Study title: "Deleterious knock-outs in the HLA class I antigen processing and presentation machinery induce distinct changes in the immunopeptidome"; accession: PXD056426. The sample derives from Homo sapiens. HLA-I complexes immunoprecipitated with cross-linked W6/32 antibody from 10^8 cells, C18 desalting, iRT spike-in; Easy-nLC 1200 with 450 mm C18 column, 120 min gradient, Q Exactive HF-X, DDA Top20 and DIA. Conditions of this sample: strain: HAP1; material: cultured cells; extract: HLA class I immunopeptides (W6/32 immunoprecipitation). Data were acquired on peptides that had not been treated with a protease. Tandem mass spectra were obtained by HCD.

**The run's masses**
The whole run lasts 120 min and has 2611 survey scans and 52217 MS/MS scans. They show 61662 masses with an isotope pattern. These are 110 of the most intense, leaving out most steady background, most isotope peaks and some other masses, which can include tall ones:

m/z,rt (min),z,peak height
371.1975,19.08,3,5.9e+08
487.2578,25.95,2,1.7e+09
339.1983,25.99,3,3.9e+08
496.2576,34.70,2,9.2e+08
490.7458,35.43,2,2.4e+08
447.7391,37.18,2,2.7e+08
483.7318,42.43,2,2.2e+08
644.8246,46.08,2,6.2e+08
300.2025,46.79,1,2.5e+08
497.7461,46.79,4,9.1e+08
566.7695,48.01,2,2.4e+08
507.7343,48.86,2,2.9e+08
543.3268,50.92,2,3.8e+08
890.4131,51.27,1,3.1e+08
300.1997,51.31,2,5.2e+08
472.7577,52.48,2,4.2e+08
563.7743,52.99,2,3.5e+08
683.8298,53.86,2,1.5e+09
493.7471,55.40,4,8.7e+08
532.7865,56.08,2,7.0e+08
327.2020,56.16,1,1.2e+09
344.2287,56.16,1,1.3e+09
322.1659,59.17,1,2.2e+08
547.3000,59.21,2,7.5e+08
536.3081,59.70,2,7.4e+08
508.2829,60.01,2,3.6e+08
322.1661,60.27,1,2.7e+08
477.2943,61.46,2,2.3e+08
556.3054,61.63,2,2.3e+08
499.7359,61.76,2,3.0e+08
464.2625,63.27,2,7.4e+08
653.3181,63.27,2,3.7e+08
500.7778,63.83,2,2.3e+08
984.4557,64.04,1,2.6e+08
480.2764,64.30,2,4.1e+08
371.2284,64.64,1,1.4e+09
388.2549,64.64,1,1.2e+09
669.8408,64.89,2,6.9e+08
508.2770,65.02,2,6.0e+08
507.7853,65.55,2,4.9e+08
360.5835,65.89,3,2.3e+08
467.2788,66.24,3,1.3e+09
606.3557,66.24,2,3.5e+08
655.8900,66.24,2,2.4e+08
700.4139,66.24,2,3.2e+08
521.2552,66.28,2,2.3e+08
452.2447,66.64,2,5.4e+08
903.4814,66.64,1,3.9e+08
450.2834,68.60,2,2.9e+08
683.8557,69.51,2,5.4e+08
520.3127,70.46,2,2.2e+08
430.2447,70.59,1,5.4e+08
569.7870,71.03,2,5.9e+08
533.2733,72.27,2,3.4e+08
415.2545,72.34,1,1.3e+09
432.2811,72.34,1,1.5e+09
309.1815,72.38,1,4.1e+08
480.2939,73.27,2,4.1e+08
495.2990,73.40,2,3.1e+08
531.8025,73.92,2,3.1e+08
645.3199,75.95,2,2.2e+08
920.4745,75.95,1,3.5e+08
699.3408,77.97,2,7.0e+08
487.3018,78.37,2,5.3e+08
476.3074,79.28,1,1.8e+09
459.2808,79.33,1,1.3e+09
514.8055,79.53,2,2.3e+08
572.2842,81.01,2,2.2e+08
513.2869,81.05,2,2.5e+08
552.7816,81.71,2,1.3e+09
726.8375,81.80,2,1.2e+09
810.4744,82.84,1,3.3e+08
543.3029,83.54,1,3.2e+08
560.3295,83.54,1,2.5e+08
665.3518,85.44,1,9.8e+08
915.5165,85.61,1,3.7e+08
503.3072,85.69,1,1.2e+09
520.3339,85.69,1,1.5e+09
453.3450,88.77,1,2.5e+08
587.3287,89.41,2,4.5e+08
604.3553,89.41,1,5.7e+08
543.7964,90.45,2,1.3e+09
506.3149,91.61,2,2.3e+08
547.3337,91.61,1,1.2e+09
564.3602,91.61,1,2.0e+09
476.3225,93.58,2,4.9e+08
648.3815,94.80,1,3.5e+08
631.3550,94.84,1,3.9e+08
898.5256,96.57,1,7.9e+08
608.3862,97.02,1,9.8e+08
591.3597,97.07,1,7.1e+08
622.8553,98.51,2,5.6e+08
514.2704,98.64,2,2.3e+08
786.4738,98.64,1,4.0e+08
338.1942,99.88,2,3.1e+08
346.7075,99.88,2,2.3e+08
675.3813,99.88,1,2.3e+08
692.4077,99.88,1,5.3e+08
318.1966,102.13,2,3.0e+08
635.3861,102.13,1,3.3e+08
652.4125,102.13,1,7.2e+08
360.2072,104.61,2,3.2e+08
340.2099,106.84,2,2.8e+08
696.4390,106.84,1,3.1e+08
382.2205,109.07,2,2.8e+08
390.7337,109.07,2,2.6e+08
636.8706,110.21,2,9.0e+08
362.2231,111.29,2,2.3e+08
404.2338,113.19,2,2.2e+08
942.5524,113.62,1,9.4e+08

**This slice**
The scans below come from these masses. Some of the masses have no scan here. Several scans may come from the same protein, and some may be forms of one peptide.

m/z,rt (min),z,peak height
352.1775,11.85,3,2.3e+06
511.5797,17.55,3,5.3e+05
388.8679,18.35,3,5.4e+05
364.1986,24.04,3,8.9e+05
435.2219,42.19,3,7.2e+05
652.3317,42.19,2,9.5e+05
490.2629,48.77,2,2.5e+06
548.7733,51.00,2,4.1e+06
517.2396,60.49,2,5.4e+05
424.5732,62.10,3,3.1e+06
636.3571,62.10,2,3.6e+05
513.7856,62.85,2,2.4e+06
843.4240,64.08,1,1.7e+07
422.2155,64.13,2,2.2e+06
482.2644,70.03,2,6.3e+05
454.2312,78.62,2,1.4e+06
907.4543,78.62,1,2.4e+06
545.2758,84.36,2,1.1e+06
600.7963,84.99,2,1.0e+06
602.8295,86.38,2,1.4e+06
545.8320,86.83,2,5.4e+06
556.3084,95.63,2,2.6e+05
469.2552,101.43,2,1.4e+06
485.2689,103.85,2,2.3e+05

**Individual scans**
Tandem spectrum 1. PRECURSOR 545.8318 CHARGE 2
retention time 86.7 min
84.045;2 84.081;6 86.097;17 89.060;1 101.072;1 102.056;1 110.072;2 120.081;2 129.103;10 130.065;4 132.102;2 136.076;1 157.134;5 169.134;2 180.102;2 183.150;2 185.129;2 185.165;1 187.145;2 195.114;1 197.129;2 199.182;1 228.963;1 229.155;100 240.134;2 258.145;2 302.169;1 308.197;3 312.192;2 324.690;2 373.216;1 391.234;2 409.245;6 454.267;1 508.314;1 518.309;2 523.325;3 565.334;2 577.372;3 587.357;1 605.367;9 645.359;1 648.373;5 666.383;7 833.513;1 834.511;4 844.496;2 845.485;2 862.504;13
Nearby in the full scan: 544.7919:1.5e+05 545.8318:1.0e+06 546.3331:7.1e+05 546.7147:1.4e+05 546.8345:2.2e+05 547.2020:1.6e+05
Peak labels: imm(E-18) 84.045 | imm(K-17) 84.081 | imm(L/I) 86.097 | imm(E) 102.056 | y1 132.102 | internal PV-28 169.134 | internal PP 195.114 | internal PV 197.129 | y2 229.155 | b2-18 240.134 | b2 258.145 | internal PPL 308.197 | internal PLT 312.192 | b6-18^2 324.690 | b7-18^2 373.216 | internal PPLT 409.245 | y5-18 508.314 | b5 565.334 | internal PPLTPV 605.367 | b6-18 648.373 | b6 666.383 | y8 833.513 | a8 834.511 | b8-18 844.496 | b8-17 845.485 | b8 862.504
Proposed peptide: KEPPLTPVPL
Confidence: 0.99
Could also be: -
Protein: DNA polymerase alpha catalytic subunit (POLA1, P09884)

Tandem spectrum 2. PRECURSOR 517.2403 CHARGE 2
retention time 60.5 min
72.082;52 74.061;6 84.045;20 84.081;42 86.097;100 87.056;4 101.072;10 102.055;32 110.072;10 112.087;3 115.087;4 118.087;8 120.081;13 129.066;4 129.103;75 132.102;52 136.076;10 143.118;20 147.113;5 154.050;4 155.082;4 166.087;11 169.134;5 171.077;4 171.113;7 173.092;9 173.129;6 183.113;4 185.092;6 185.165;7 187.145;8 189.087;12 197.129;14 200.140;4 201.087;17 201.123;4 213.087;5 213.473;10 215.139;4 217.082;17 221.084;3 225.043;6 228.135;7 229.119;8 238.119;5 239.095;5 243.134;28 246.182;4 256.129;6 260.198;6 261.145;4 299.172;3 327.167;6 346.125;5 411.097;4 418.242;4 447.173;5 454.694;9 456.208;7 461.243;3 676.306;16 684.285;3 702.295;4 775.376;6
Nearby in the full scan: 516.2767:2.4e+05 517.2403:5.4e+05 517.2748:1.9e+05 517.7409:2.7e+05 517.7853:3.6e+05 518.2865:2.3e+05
Peak labels: imm(T) 74.061 | imm(E-18) 84.045 | imm(L/I) 86.097 | imm(E) 102.055 | y1 132.102 | a2 189.087 | b2 217.082 | internal PSA-18 238.119 | y2-18 243.134 | internal PSA 256.129 | y2 261.145 | internal PSAA 327.167 | b3 346.125 | b4 447.173 | internal PSAAE 456.208 | b7-18 684.285 | b7 702.295
Proposed peptide: SEETPSAAEL
Confidence: 0.99
Could also be: -
Protein: Lysine-specific demethylase 5B (KDM5B, Q9UGL1)

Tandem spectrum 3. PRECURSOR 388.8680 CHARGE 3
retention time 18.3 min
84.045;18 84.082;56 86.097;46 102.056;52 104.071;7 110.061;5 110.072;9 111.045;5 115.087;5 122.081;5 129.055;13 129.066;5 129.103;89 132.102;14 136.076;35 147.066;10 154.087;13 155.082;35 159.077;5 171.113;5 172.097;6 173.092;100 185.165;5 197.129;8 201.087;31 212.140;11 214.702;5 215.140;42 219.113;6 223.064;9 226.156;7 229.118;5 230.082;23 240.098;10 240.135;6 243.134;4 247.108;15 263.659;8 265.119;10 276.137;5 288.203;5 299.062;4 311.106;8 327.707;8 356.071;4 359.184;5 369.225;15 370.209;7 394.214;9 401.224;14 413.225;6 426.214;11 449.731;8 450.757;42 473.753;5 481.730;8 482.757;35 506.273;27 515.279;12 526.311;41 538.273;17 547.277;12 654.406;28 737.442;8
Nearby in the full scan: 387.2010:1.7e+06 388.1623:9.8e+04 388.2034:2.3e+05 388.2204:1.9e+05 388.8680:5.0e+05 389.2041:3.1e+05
Peak labels: imm(E-18) 84.045 | imm(K-17) 84.082 | imm(L/I) 86.097 | imm(E) 102.056 | imm(H) 110.072 | y1 132.102 | imm(Y) 136.076 | a2 173.092 | b2 201.087 | y4^2 263.659 | y2 288.203 | y5^2 327.707 | y6-64^2 369.225 | y6^2 401.224 | y7-64^2 450.757 | y7-18^2 473.753 | y7^2 482.757 | y8-64^2 515.279 | y4 526.311 | y8-18^2 538.273 | y8^2 547.277 | y5 654.406 | y6-64 737.442
Proposed peptide: AEYM[Oxidation]KHTRL
Confidence: 0.99
Could also be: -
Protein: Protein flightless-1 homolog (FLII, Q13045)

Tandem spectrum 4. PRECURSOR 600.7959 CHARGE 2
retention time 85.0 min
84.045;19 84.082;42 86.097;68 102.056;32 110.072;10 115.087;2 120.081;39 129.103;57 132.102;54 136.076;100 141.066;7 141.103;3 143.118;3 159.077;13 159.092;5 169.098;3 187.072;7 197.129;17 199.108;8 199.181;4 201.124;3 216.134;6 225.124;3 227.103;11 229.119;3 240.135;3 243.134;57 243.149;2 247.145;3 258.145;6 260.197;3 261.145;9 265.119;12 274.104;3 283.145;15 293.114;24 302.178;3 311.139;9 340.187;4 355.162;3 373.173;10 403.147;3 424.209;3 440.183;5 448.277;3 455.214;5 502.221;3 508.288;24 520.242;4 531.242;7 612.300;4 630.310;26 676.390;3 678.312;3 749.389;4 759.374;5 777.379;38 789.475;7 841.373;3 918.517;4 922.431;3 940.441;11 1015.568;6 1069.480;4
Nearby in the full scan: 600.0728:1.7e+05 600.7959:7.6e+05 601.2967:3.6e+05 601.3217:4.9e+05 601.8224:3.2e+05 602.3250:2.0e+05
Peak labels: imm(E-18) 84.045 | imm(K-17) 84.082 | imm(L/I) 86.097 | imm(E) 102.056 | imm(F) 120.081 | y1 132.102 | imm(Y) 136.076 | internal SA-18 141.066 | internal SA 159.077 | b2-18 240.135 | y2-18 243.134 | internal VF 247.145 | b2 258.145 | y2 261.145 | internal YE-28 265.119 | internal DSA 274.104 | internal FY-28 283.145 | internal YE 293.114 | internal FY 311.139 | b3-18 355.162 | b3 373.173 | internal EDSA 403.147 | y3 424.209 | internal FYE 440.183 | b5 531.242 | b6-18 612.300 | b6 630.310 | a7 749.389 | b7-18 759.374 | b7 777.379 | b8-18 922.431 | b8 940.441 | b9 1069.480
Proposed peptide: KEDSAVFYEL
Confidence: 0.99
Could also be: -
Protein: Probable ATP-dependent RNA helicase DDX23 (DDX23, Q9BUQ8)

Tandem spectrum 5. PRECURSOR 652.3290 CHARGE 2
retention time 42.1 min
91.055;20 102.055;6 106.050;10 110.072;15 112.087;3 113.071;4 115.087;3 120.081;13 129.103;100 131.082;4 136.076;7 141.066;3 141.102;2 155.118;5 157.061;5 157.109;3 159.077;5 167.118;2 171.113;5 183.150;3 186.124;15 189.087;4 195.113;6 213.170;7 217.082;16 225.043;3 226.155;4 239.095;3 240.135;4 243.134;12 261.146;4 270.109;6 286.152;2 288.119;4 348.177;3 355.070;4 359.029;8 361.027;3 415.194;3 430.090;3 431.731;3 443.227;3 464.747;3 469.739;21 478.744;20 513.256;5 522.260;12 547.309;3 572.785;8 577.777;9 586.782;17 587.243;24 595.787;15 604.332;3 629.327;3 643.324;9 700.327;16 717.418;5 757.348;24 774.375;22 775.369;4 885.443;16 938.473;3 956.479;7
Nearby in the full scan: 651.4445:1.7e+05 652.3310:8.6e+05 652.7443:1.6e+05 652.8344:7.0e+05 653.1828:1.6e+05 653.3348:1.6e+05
Peak labels: imm(E) 102.055 | imm(R-17) 112.087 | y2-18 243.134 | y2 261.146 | internal ASE-18 270.109 | b2 286.152 | internal ASE 288.119 | y3 348.177 | b3 415.194 | b8^2 443.227 | b9-18^2 469.739 | b9^2 478.744 | b10-18^2 513.256 | b10^2 522.260 | y5 547.309 | b11-18^2 577.777 | b11^2 586.782 | b5 587.243 | y6 604.332 | precursor-18^2 643.324 | b6 700.327 | y7 717.418 | b7 757.348 | b8 885.443 | b9-18 938.473 | b9 956.479
Proposed peptide: REEGDLGKASEL
Confidence: 0.99
Could also be: -
Protein: Speckle targeted PIP5K1A-regulated poly(A) polymerase (TUT1, Q9H6E5)

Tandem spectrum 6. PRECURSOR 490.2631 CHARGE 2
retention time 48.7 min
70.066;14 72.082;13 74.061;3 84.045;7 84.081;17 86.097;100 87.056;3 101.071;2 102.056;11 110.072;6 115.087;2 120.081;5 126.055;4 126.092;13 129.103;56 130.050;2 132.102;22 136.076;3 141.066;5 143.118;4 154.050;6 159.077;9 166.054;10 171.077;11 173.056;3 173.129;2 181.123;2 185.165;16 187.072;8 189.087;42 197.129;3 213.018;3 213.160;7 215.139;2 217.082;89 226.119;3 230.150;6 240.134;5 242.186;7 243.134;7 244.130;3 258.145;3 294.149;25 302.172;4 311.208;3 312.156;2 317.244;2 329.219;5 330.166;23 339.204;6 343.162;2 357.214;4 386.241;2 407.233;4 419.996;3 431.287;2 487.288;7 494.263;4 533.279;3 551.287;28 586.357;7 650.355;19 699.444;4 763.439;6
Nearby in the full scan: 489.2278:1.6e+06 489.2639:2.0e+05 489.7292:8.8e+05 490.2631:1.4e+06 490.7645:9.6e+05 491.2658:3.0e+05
Peak labels: imm(V) 72.082 | imm(E-18) 84.045 | imm(K-17) 84.081 | imm(L/I) 86.097 | imm(E) 102.056 | y1 166.054 | internal IV-28 185.165 | a2 189.087 | internal IV 213.160 | internal EI-28 215.139 | b2 217.082 | internal VGS-18 226.119 | y2-64 230.150 | internal GSI-18 240.134 | internal IK 242.186 | internal EI 243.134 | internal VGS 244.130 | internal GSI 258.145 | y2 294.149 | a3 302.172 | internal SIK-18 311.208 | b3-18 312.156 | internal SIK 329.219 | b3 330.166 | internal IVGS 357.214 | internal GSIK 386.241 | y3 407.233 | y5-64 487.288 | y4 494.263 | y5-18 533.279 | y5 551.287 | y6-64 586.357 | y6 650.355 | y7-64 699.444 | y7 763.439
Proposed peptide: SEIVGSIKM[Oxidation]
Confidence: 0.99
Could also be: -
Protein: AP-1 complex subunit mu-1 (AP1M1, Q9BXS5)

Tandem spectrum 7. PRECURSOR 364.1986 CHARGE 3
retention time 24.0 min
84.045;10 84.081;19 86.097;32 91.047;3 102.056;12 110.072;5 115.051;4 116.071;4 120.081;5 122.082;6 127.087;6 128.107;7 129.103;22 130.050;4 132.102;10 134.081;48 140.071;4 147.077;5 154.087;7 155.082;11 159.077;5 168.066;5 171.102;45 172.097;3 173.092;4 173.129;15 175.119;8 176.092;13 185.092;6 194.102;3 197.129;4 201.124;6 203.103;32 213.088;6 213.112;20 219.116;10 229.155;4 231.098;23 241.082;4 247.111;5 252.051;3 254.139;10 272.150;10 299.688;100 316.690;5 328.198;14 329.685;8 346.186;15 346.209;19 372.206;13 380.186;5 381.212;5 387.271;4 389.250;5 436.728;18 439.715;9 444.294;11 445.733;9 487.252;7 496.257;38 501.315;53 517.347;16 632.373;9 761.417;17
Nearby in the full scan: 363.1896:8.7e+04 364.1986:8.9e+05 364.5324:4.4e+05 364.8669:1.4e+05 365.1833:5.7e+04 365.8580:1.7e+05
Peak labels: imm(E-18) 84.045 | imm(K-17) 84.081 | imm(L/I) 86.097 | imm(E) 102.056 | y1 132.102 | a2 173.129 | b2 201.124 | y5^2 316.690 | y6-18^2 372.206 | y6^2 381.212 | y3 389.250 | y7-18^2 436.728 | y7^2 445.733 | y8-18^2 487.252 | y8^2 496.257 | y4 517.347 | y5 632.373 | y6 761.417
Proposed peptide: VTEEDKRTL
Confidence: 0.99
Could also be: -
Protein: Eukaryotic initiation factor 4A-I (EIF4A1, P60842)

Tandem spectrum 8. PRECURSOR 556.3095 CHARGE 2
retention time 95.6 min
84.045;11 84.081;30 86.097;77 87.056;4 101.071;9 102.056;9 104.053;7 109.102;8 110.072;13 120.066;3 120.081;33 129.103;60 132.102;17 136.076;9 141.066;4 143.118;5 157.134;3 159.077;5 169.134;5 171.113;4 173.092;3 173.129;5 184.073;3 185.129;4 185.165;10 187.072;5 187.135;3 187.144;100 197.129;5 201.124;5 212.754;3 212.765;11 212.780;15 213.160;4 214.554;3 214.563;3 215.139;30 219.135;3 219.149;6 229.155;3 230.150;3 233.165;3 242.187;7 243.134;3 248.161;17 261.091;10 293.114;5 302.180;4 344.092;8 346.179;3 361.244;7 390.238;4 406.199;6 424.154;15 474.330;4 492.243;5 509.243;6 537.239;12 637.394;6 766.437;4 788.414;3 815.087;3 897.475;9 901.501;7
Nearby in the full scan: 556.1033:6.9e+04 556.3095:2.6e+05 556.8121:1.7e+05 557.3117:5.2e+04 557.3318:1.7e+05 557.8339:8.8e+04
Peak labels: imm(E-18) 84.045 | imm(K-17) 84.081 | imm(L/I) 86.097 | y1-18 102.056 | imm(M) 104.053 | y1 120.066 | imm(Y) 136.076 | a2 187.144 | b2-18 197.129 | b2 215.139 | y4-17^2 229.155 | y2-18 230.150 | internal IK 242.187 | y2 248.161 | internal ME 261.091 | internal EY 293.114 | b3 346.179 | y3 361.244 | internal YLI 390.238 | internal EYL 406.199 | internal MEY 424.154 | y4 474.330 | internal LMEY 537.239 | y5 637.394 | y6 766.437 | y7 897.475
Proposed peptide: TLMEYLIKT
Confidence: 0.99
Could also be: -
Protein: Epsin-1 (EPN1, Q9Y6I3)

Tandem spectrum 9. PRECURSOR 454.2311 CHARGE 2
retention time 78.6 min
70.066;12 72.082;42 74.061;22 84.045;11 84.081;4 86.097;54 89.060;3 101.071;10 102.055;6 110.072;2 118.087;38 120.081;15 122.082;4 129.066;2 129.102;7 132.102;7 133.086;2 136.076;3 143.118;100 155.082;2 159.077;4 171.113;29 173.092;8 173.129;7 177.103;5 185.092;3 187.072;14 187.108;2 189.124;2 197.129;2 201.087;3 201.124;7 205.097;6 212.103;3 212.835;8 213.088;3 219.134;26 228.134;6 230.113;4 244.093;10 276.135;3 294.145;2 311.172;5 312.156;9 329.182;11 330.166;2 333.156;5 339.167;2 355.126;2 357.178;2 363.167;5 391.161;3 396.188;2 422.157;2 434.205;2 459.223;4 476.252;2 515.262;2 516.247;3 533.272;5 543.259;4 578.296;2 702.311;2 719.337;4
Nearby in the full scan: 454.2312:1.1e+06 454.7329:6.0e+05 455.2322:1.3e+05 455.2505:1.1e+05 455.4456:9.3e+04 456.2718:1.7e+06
Peak labels: imm(V) 72.082 | imm(T) 74.061 | imm(E-18) 84.045 | imm(L/I) 86.097 | imm(Q) 101.071 | imm(E) 102.055 | y1 118.087 | imm(F) 120.081 | a2 143.118 | internal GE-28 159.077 | b2 171.113 | internal GF-28 177.103 | internal GE 187.072 | y2-18 201.124 | internal GF 205.097 | internal QT-18 212.103 | y2 219.134 | b3 228.134 | internal QT 230.113 | internal GEG 244.093 | internal FQ 276.135 | y3-18 329.182 | y3-17 330.166 | internal GFQ 333.156 | b4-18 339.167 | b4 357.178 | internal GEGF 391.161 | b5-18 396.188 | internal GFQT 434.205 | y4-18 476.252 | y5-18 533.272 | b6-18 543.259 | y7-18 719.337
Proposed peptide: GLGEGFQTV
Confidence: 0.98
Could also be: -
Protein: Autophagy-related protein 13 (ATG13, O75143)

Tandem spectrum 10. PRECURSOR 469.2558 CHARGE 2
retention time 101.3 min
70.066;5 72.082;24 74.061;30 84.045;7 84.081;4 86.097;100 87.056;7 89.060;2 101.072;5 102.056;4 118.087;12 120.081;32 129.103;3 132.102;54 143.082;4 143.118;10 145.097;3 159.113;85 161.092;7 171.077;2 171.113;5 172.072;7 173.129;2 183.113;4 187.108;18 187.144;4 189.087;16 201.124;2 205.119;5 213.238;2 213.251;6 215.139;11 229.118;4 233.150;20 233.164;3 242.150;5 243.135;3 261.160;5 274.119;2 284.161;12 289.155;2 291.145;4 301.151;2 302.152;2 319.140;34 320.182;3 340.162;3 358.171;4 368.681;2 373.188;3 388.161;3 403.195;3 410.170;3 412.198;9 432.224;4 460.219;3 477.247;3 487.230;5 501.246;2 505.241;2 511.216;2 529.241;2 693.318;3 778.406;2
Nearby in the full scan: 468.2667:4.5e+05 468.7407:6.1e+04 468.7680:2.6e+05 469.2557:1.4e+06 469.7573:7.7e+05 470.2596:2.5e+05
Peak labels: imm(V) 72.082 | imm(T) 74.061 | imm(L/I) 86.097 | imm(N) 87.056 | imm(F) 120.081 | y1 132.102 | a2 159.113 | internal ST-28 161.092 | internal ST-18 171.077 | internal NG 172.072 | internal IS-28 173.129 | internal IS-18 183.113 | b2 187.108 | internal ST 189.087 | internal IS 201.124 | y2-18 215.139 | y2 233.150 | internal FI-28 233.164 | internal FI 261.160 | b3 301.151 | internal NGF 319.140 | y3 320.182 | b4-18 340.162 | b4 358.171 | internal NGFI 432.224 | a5 477.247 | b5-18 487.230 | b5 505.241
Proposed peptide: SVNGFISTL
Confidence: 0.99
Could also be: -
Protein: Inositol 1,4,5-trisphosphate-gated calcium channel ITPR3 (ITPR3, Q14573) (or a close relative)

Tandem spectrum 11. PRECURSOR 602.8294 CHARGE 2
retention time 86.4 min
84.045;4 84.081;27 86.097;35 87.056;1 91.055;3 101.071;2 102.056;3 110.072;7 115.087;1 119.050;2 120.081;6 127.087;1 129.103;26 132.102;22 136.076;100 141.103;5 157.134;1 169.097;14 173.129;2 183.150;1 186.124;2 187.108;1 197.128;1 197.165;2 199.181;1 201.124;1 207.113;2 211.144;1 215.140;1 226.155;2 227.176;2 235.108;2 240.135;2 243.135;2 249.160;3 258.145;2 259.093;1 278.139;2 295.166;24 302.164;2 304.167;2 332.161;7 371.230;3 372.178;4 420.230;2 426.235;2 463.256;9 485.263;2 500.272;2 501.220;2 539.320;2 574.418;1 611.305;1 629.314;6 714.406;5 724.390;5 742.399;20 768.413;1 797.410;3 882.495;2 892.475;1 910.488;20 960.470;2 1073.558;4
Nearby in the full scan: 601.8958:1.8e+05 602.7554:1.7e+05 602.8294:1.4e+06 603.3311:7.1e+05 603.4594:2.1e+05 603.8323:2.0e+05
Peak labels: imm(E-18) 84.045 | imm(K-17) 84.081 | imm(L/I) 86.097 | imm(E) 102.056 | y1 132.102 | imm(Y) 136.076 | internal PA-28 141.103 | internal PA 169.097 | internal IP-28 183.150 | internal AY-28 207.113 | internal IP 211.144 | internal EI-28 215.140 | internal AY 235.108 | b2-18 240.135 | internal EI 243.135 | b2 258.145 | internal EE 259.093 | y2 295.166 | internal PAY 332.161 | b3 371.230 | internal EIE 372.178 | b7^2 420.230 | y4 463.256 | internal IEEI 485.263 | b4 500.272 | internal EIEE 501.220 | b5-18 611.305 | b5 629.314 | a6 714.406 | b6-18 724.390 | b6 742.399 | a8 882.495 | b8-18 892.475 | b8 910.488 | b9 1073.558
Proposed peptide: KEIEEIPAYL
Confidence: 0.99
Could also be: -
Protein: Lysine-specific demethylase 5B (KDM5B, Q9UGL1)

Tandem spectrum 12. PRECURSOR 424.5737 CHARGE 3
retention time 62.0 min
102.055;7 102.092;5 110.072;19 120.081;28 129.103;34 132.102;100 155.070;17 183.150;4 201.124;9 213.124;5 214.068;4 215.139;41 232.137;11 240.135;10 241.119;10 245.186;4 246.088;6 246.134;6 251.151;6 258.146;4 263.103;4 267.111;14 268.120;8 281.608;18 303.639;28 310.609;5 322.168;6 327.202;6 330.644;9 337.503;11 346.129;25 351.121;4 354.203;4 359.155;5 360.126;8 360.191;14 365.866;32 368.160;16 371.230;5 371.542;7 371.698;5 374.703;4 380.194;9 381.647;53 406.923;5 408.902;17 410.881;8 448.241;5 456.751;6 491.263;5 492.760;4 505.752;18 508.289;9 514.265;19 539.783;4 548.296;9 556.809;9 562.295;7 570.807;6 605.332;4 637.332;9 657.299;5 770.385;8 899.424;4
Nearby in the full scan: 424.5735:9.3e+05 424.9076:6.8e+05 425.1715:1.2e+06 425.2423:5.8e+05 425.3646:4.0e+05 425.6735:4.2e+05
Peak labels: imm(E) 102.055 | imm(H) 110.072 | imm(F) 120.081 | y1 132.102 | b2-18 240.135 | b2-17 241.119 | y2 245.186 | b4-17^2 246.134 | b2 258.146 | b3-17 354.203 | b3 371.230 | b6-17^2 374.703 | internal ELH 380.194 | b7-17^2 448.241 | b7^2 456.751 | b4-17 491.263 | b8-17^2 505.752 | b4 508.289 | b8^2 514.265 | b9-17^2 562.295 | b9^2 570.807 | b5 637.332
Proposed peptide: KELHEKFDLL
Confidence: 0.99
Could also be: -
Protein: Septin-11 (SEPTIN11, Q9NVA2)

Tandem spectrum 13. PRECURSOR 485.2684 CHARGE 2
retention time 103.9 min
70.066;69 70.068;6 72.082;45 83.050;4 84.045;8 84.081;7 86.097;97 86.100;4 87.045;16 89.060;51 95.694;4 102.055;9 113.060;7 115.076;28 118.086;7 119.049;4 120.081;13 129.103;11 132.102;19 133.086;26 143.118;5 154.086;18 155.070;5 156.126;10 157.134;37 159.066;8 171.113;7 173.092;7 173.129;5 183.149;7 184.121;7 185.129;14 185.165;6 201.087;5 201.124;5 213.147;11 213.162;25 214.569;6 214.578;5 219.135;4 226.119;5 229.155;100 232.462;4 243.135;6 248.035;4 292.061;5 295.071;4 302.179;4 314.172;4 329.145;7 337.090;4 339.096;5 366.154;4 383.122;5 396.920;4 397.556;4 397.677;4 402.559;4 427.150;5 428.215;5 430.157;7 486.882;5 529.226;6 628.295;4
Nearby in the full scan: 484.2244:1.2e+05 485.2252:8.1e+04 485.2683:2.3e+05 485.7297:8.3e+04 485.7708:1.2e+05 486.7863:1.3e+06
Peak labels: imm(P) 70.066 | imm(V) 72.082 | imm(E-18) 84.045 | imm(L/I) 86.097 | imm(E) 102.055 | y1 132.102 | a2 173.092 | internal VI-28 185.165 | b2 201.087 | internal VI 213.162 | y2 229.155 | internal DVV 314.172 | internal NDV 329.145 | internal NDVV 428.215 | b4 430.157 | b5 529.226 | b6 628.295
Proposed peptide: AENDVVIPL
Confidence: 0.98
Could also be: -
Protein: Carboxymethylenebutenolidase homolog (CMBL, Q96DG6)

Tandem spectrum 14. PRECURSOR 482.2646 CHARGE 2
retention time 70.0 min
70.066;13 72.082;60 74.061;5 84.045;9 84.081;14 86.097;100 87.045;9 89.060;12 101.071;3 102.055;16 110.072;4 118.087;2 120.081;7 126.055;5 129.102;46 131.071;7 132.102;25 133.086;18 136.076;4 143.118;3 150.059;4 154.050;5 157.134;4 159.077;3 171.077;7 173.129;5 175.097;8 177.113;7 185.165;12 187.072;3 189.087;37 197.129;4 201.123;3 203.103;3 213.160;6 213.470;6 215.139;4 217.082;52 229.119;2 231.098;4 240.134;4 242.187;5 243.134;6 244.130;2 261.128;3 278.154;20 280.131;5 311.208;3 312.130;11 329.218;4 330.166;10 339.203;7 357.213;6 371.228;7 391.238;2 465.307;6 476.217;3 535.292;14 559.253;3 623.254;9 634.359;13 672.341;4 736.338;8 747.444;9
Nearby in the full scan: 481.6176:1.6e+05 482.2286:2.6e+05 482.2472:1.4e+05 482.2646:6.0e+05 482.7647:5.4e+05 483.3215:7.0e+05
Compared with scan 6, the neutral mass is about 16.00 Da lighter. The peaks in common include scan 6's b2 and b3. Shifted by that mass: scan 6's y1 to 150.059, y2 to 278.154, y3 to 391.238, y5 to 535.292, y6 to 634.359.
Peak labels: imm(V) 72.082 | imm(E-18) 84.045 | imm(K-17) 84.081 | imm(L/I) 86.097 | imm(E) 102.055 | y1 150.059 | internal SI-28 173.129 | internal IV-28 185.165 | a2 189.087 | internal SI 201.123 | internal IV 213.160 | internal EI-28 215.139 | b2 217.082 | internal IK 242.187 | internal EI 243.134 | internal VGS 244.130 | y2-17 261.128 | y2 278.154 | internal SIK-18 311.208 | internal SIK 329.218 | b3 330.166 | internal IVGS 357.213 | y3 391.238 | y5 535.292 | y6 634.359 | y7 747.444
Proposed peptide: SEIVGSIKM
Confidence: 0.99
Could also be: -
Protein: AP-1 complex subunit mu-1 (AP1M1, Q9BXS5)

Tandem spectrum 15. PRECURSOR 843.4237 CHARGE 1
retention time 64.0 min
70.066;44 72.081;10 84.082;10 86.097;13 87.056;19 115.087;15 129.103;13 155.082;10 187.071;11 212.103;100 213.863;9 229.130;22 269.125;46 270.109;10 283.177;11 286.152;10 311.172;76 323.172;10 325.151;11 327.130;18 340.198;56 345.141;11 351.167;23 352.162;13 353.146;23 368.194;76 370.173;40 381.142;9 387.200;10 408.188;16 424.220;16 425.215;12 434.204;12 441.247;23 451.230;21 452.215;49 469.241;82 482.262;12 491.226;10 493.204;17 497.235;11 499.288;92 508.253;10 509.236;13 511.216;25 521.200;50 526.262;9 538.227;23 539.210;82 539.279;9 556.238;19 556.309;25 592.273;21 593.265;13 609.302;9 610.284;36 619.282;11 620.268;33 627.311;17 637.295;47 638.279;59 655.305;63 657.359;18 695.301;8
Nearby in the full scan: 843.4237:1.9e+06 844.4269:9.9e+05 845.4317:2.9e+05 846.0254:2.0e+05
Peak labels: imm(P) 70.066 | imm(V) 72.081 | imm(L/I) 86.097 | imm(N) 87.056 | b2 187.071 | internal GPN 269.125 | internal PNV 311.172 | b4-18 327.130 | b4 345.141 | internal GPNV 368.194 | internal TGPN 370.173 | y5-17 482.262 | y5 499.288 | b6-18 538.227 | b6-17 539.210 | y6-17 539.279 | b6 556.238 | y6 556.309 | a7 627.311 | b7-18 637.295 | b7-17 638.279 | b7 655.305 | y7 657.359 | b8-17 695.301
Proposed peptide: GETGPNVGL
Confidence: 0.99
Could also be: -
Protein: Cyclic AMP-responsive element-binding protein 3-like protein 4 (CREB3L4, Q8TEY5)

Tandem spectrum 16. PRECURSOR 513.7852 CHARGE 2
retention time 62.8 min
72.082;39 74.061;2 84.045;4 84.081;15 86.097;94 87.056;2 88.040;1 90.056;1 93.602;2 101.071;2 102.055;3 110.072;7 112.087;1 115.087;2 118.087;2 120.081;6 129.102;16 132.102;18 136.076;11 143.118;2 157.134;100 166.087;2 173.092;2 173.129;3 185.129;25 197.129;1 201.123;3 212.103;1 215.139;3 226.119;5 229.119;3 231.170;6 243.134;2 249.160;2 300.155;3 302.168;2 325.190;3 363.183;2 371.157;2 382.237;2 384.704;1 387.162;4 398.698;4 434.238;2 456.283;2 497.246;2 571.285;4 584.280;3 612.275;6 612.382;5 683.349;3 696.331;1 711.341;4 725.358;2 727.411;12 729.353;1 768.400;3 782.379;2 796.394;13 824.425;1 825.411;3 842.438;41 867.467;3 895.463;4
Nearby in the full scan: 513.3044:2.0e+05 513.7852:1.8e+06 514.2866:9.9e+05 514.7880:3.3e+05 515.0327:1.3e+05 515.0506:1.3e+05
Peak labels: imm(V) 72.082 | imm(Q-17) 84.045 | imm(L/I) 86.097 | imm(D) 88.040 | imm(Q) 101.071 | imm(R-17) 112.087 | y1 132.102 | a2 157.134 | b2 185.129 | internal LD-28 201.123 | internal PQ 226.119 | internal LD 229.119 | y2 231.170 | b3 300.155 | internal PQV 325.190 | internal DDR 387.162 | b7^2 398.698 | y4 456.283 | internal DRPQ 497.246 | b5 571.285 | y5 612.382 | y6 727.411 | a7 768.400 | b7 796.394 | y7-18 824.425 | y7-17 825.411 | y7 842.438 | a8 867.467 | b8 895.463
Proposed peptide: ALDDRPQVL
Confidence: 0.99
Could also be: -
Protein: Zinc finger and BTB domain-containing protein 21 (ZBTB21, Q9ULJ3)

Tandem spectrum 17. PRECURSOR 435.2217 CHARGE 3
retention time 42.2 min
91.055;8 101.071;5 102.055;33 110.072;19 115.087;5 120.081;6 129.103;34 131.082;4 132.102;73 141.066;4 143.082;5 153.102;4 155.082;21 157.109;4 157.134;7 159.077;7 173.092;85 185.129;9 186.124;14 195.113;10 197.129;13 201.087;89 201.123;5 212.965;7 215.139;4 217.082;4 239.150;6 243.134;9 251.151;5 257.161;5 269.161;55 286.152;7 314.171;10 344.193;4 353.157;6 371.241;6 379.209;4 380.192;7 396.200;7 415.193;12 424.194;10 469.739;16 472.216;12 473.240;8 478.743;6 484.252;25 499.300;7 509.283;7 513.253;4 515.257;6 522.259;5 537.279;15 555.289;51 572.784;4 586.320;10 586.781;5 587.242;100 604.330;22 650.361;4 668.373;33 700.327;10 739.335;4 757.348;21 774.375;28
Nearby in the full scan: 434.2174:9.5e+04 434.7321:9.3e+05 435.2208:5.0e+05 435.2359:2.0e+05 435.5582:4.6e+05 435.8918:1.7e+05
Same neutral mass as scan 5, at another charge and at about the same time. Shared peaks include scan 5's b3, b5, b6, b7, b9^2, b10^2, b11^2 and y6.
Peak labels: imm(E) 102.055 | y1 132.102 | y2-18 243.134 | internal GKA 257.161 | b2 286.152 | internal GKAS 344.193 | b3 415.193 | b9-18^2 469.739 | b4 472.216 | b9^2 478.743 | b10-18^2 513.253 | b10^2 522.259 | y6-18 586.320 | b11^2 586.781 | b5 587.242 | y6 604.330 | b6 700.327 | b7-18 739.335 | b7 757.348
Proposed peptide: REEGDLGKASEL
Confidence: 0.99
Could also be: -
Protein: Speckle targeted PIP5K1A-regulated poly(A) polymerase (TUT1, Q9H6E5)

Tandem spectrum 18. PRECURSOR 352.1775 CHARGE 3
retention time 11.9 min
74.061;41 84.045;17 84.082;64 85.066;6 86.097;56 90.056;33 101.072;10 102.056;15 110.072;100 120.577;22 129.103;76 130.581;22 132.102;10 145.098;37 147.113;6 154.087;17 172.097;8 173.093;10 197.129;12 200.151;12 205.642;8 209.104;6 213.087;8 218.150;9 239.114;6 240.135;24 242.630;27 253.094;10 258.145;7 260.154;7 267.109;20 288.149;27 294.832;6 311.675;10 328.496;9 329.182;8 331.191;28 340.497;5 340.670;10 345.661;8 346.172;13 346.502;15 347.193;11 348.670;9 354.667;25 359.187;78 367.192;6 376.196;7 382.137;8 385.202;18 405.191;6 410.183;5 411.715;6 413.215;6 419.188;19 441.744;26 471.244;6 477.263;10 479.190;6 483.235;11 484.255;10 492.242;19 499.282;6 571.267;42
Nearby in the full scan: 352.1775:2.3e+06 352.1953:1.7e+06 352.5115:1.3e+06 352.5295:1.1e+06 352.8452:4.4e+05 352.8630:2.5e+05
Peak labels: imm(E-18) 84.045 | imm(K-17) 84.082 | y1 90.056 | imm(E) 102.056 | imm(H) 110.072 | internal PD 213.087 | y2 218.150 | internal HE-28 239.114 | internal EK-18 240.135 | y4^2 242.630 | internal DH 253.094 | internal EK 258.145 | a2 260.154 | internal HE 267.109 | b2 288.149 | y3-18 329.182 | a3 331.191 | b6-18^2 345.661 | precursor-18^3 346.172 | precursor-17^3 346.502 | y3 347.193 | y6^2 348.670 | b6^2 354.667 | b3 359.187 | internal DHE 382.137 | b7-18^2 410.183 | b7^2 419.188 | internal PDHE 479.190 | b8^2 483.235 | y4 484.255 | b5 571.267
Proposed peptide: RMAPDHEKA
Confidence: 0.99
Could also be: -
Protein: DnaJ homolog subfamily C member 7 (DNAJC7, Q99615)

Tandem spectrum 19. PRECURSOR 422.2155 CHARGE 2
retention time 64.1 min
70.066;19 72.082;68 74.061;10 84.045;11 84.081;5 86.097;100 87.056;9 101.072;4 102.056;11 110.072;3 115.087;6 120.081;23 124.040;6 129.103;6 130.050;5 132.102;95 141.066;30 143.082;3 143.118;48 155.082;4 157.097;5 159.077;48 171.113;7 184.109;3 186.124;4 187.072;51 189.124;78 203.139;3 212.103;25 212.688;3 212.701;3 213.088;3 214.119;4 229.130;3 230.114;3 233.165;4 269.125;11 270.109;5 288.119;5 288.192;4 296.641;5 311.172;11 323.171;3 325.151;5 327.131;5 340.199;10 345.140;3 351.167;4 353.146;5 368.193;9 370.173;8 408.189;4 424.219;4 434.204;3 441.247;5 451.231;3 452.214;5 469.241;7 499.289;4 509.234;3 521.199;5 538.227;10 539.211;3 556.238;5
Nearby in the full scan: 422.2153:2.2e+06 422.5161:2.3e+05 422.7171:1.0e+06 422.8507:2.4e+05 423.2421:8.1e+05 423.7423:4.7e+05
Same neutral mass as scan 15, at another charge and at about the same time. The peaks in common include scan 15's b2, b4, b6 and y5.
Peak labels: imm(P) 70.066 | imm(V) 72.082 | imm(T) 74.061 | imm(E-18) 84.045 | imm(L/I) 86.097 | imm(N) 87.056 | imm(E) 102.056 | internal VG-28 129.103 | y1 132.102 | internal GP 155.082 | internal VG 157.097 | a2 159.077 | y2-18 171.113 | internal PN-28 184.109 | internal NV-28 186.124 | b2 187.072 | y2 189.124 | internal PN 212.103 | internal NV 214.119 | internal GPN 269.125 | b3-18 270.109 | b3 288.119 | y3 288.192 | internal PNV 311.172 | b4-18 327.131 | b4 345.140 | internal GPNV 368.193 | internal TGPN 370.173 | y5 499.289 | b6-18 538.227 | b6-17 539.211 | b6 556.238
Proposed peptide: GETGPNVGL
Confidence: 0.99
Could also be: -
Protein: Cyclic AMP-responsive element-binding protein 3-like protein 4 (CREB3L4, Q8TEY5)

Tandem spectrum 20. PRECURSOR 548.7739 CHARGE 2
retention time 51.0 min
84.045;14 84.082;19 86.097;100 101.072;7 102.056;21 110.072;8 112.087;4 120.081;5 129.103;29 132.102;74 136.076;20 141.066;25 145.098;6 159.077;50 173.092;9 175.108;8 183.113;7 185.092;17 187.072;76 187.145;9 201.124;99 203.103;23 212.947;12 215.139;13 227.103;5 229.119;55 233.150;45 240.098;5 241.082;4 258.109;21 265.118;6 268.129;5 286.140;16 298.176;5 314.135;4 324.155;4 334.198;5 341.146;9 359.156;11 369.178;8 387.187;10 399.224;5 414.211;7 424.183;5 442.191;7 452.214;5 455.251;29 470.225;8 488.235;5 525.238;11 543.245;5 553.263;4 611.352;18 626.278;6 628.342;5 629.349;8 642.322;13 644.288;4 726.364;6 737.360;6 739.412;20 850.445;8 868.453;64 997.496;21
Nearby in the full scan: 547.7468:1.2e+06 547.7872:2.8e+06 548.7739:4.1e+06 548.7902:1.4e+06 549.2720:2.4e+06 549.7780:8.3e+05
Peak labels: imm(E-18) 84.045 | imm(L/I) 86.097 | imm(E) 102.056 | y1 132.102 | a2 159.077 | b2 187.072 | y2-18 215.139 | y2 233.150 | b3-18 240.098 | b3 258.109 | y3 334.198 | b4-18 341.146 | b4 359.156 | b5-18 442.191 | b6-18 543.245 | b7-18 644.288
Proposed peptide: GEATTTTTTTL
Confidence: 0.99
Could also be: -
Protein: Y-box-binding protein 3 (YBX3, P16989)

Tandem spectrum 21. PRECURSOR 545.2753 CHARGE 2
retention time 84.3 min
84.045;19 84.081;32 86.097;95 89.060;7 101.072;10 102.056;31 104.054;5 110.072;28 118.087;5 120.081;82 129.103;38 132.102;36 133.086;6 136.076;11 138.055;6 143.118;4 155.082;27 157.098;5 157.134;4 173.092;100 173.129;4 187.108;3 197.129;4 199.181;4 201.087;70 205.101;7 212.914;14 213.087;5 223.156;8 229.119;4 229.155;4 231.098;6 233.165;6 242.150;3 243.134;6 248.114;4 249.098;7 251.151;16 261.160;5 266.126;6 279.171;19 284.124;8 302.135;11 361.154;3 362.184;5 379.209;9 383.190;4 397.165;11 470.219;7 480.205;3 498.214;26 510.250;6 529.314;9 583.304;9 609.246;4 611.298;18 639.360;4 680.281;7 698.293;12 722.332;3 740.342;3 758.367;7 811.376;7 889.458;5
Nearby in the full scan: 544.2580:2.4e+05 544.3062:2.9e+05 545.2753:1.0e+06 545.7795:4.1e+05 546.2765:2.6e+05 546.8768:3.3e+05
Peak labels: imm(E-18) 84.045 | imm(L/I) 86.097 | imm(Q) 101.072 | imm(E) 102.056 | imm(M) 104.054 | imm(H) 110.072 | imm(F) 120.081 | y1 132.102 | a2 173.092 | b2 201.087 | internal ET-18 213.087 | internal HI-28 223.156 | internal ET 231.098 | internal HI 251.151 | y2-18 261.160 | internal QH 266.126 | y2 279.171 | b3-18 284.124 | b3 302.135 | internal TMQ 361.154 | internal QHI 379.209 | internal MQH 397.165 | internal TMQH 498.214 | internal MQHI 510.250 | y4 529.314 | b6-18 680.281 | b6 698.293 | b7 811.376 | y7 889.458
Proposed peptide: AETMQHIFL
Confidence: 0.99
Could also be: -
Protein: Inositol 1,4,5-trisphosphate-gated calcium channel ITPR3 (ITPR3, Q14573)

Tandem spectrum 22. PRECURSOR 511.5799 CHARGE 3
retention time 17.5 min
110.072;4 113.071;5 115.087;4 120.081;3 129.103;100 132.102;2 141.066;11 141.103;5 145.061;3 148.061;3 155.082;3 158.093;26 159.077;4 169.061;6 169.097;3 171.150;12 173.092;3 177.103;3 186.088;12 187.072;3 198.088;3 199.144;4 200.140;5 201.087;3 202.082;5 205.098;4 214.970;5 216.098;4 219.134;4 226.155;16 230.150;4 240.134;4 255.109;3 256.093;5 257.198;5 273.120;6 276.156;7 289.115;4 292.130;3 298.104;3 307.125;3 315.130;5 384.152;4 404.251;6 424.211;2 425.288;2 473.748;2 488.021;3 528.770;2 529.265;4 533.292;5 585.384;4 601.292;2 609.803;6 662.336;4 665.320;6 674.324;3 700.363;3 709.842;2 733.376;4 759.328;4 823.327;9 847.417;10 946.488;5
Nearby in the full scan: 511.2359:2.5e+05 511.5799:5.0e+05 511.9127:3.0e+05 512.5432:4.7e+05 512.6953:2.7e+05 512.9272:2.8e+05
Peak labels: y1 148.061 | a2 158.093 | b2-17 169.061 | b2 186.088 | internal GSQ-18 255.109 | internal GSQ 273.120 | y2 276.156 | b3-17 298.104 | b3 315.130 | y3 404.251 | y7^2 424.211 | y8^2 473.748 | y9-18^2 528.770 | y9-17^2 529.265 | y4 533.292 | y11-17^2 601.292 | y11^2 609.803 | y5 662.336 | y12-18^2 665.320 | y12^2 674.324 | y13^2 709.842 | y6 733.376 | y7 847.417 | y8 946.488
Proposed peptide: NAEGSQVNAEEKKE
Confidence: 0.99
Could also be: -
Protein: Cell adhesion molecule 2 (CADM2, Q8N3J6)

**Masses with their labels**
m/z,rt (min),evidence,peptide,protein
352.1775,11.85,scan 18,RMAPDHEKA,DNAJC7
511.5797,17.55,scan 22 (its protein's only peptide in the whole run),NAEGSQVNAEEKKE,CADM2 (rests on one peptide)
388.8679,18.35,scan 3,AEYM[Oxidation]KHTRL,FLII
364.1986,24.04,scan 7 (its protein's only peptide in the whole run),VTEEDKRTL,EIF4A1 (rests on one peptide)
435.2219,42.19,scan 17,REEGDLGKASEL,TUT1
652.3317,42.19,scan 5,REEGDLGKASEL,TUT1
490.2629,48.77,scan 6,SEIVGSIKM[Oxidation],AP1M1
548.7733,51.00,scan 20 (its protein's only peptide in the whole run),GEATTTTTTTL,YBX3 (rests on one peptide)
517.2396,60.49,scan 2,SEETPSAAEL,KDM5B
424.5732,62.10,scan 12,KELHEKFDLL,SEPTIN11
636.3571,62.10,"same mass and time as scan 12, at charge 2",KELHEKFDLL,SEPTIN11
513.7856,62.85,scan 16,ALDDRPQVL,ZBTB21
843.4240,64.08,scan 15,GETGPNVGL,CREB3L4
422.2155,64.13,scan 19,GETGPNVGL,CREB3L4
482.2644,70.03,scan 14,SEIVGSIKM,AP1M1
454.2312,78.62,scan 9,GLGEGFQTV,ATG13
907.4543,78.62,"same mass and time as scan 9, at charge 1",GLGEGFQTV,ATG13
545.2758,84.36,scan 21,AETMQHIFL,ITPR3
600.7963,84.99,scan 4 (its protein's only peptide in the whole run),KEDSAVFYEL,DDX23 (rests on one peptide)
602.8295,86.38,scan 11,KEIEEIPAYL,KDM5B
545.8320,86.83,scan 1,KEPPLTPVPL,POLA1
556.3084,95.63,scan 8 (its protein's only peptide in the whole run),TLMEYLIKT,EPN1 (rests on one peptide)
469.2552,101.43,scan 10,SVNGFISTL,ITPR3 (or a close relative)
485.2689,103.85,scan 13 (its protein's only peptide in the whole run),AENDVVIPL,CMBL (rests on one peptide)

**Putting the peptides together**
- Scans 2 and 11: 2 peptides of Lysine-specific demethylase 5B (KDM5B, Q9UGL1). These scans cover residues 881-890 and 995-1004 of its 1544 residues.
- Scans 10 and 21: 2 peptides of Inositol 1,4,5-trisphosphate-gated calcium channel ITPR3 (ITPR3, Q14573). These scans cover residues 21-29 and 1261-1269 of its 2671 residues. 1 of the peptides could also come from a close relative.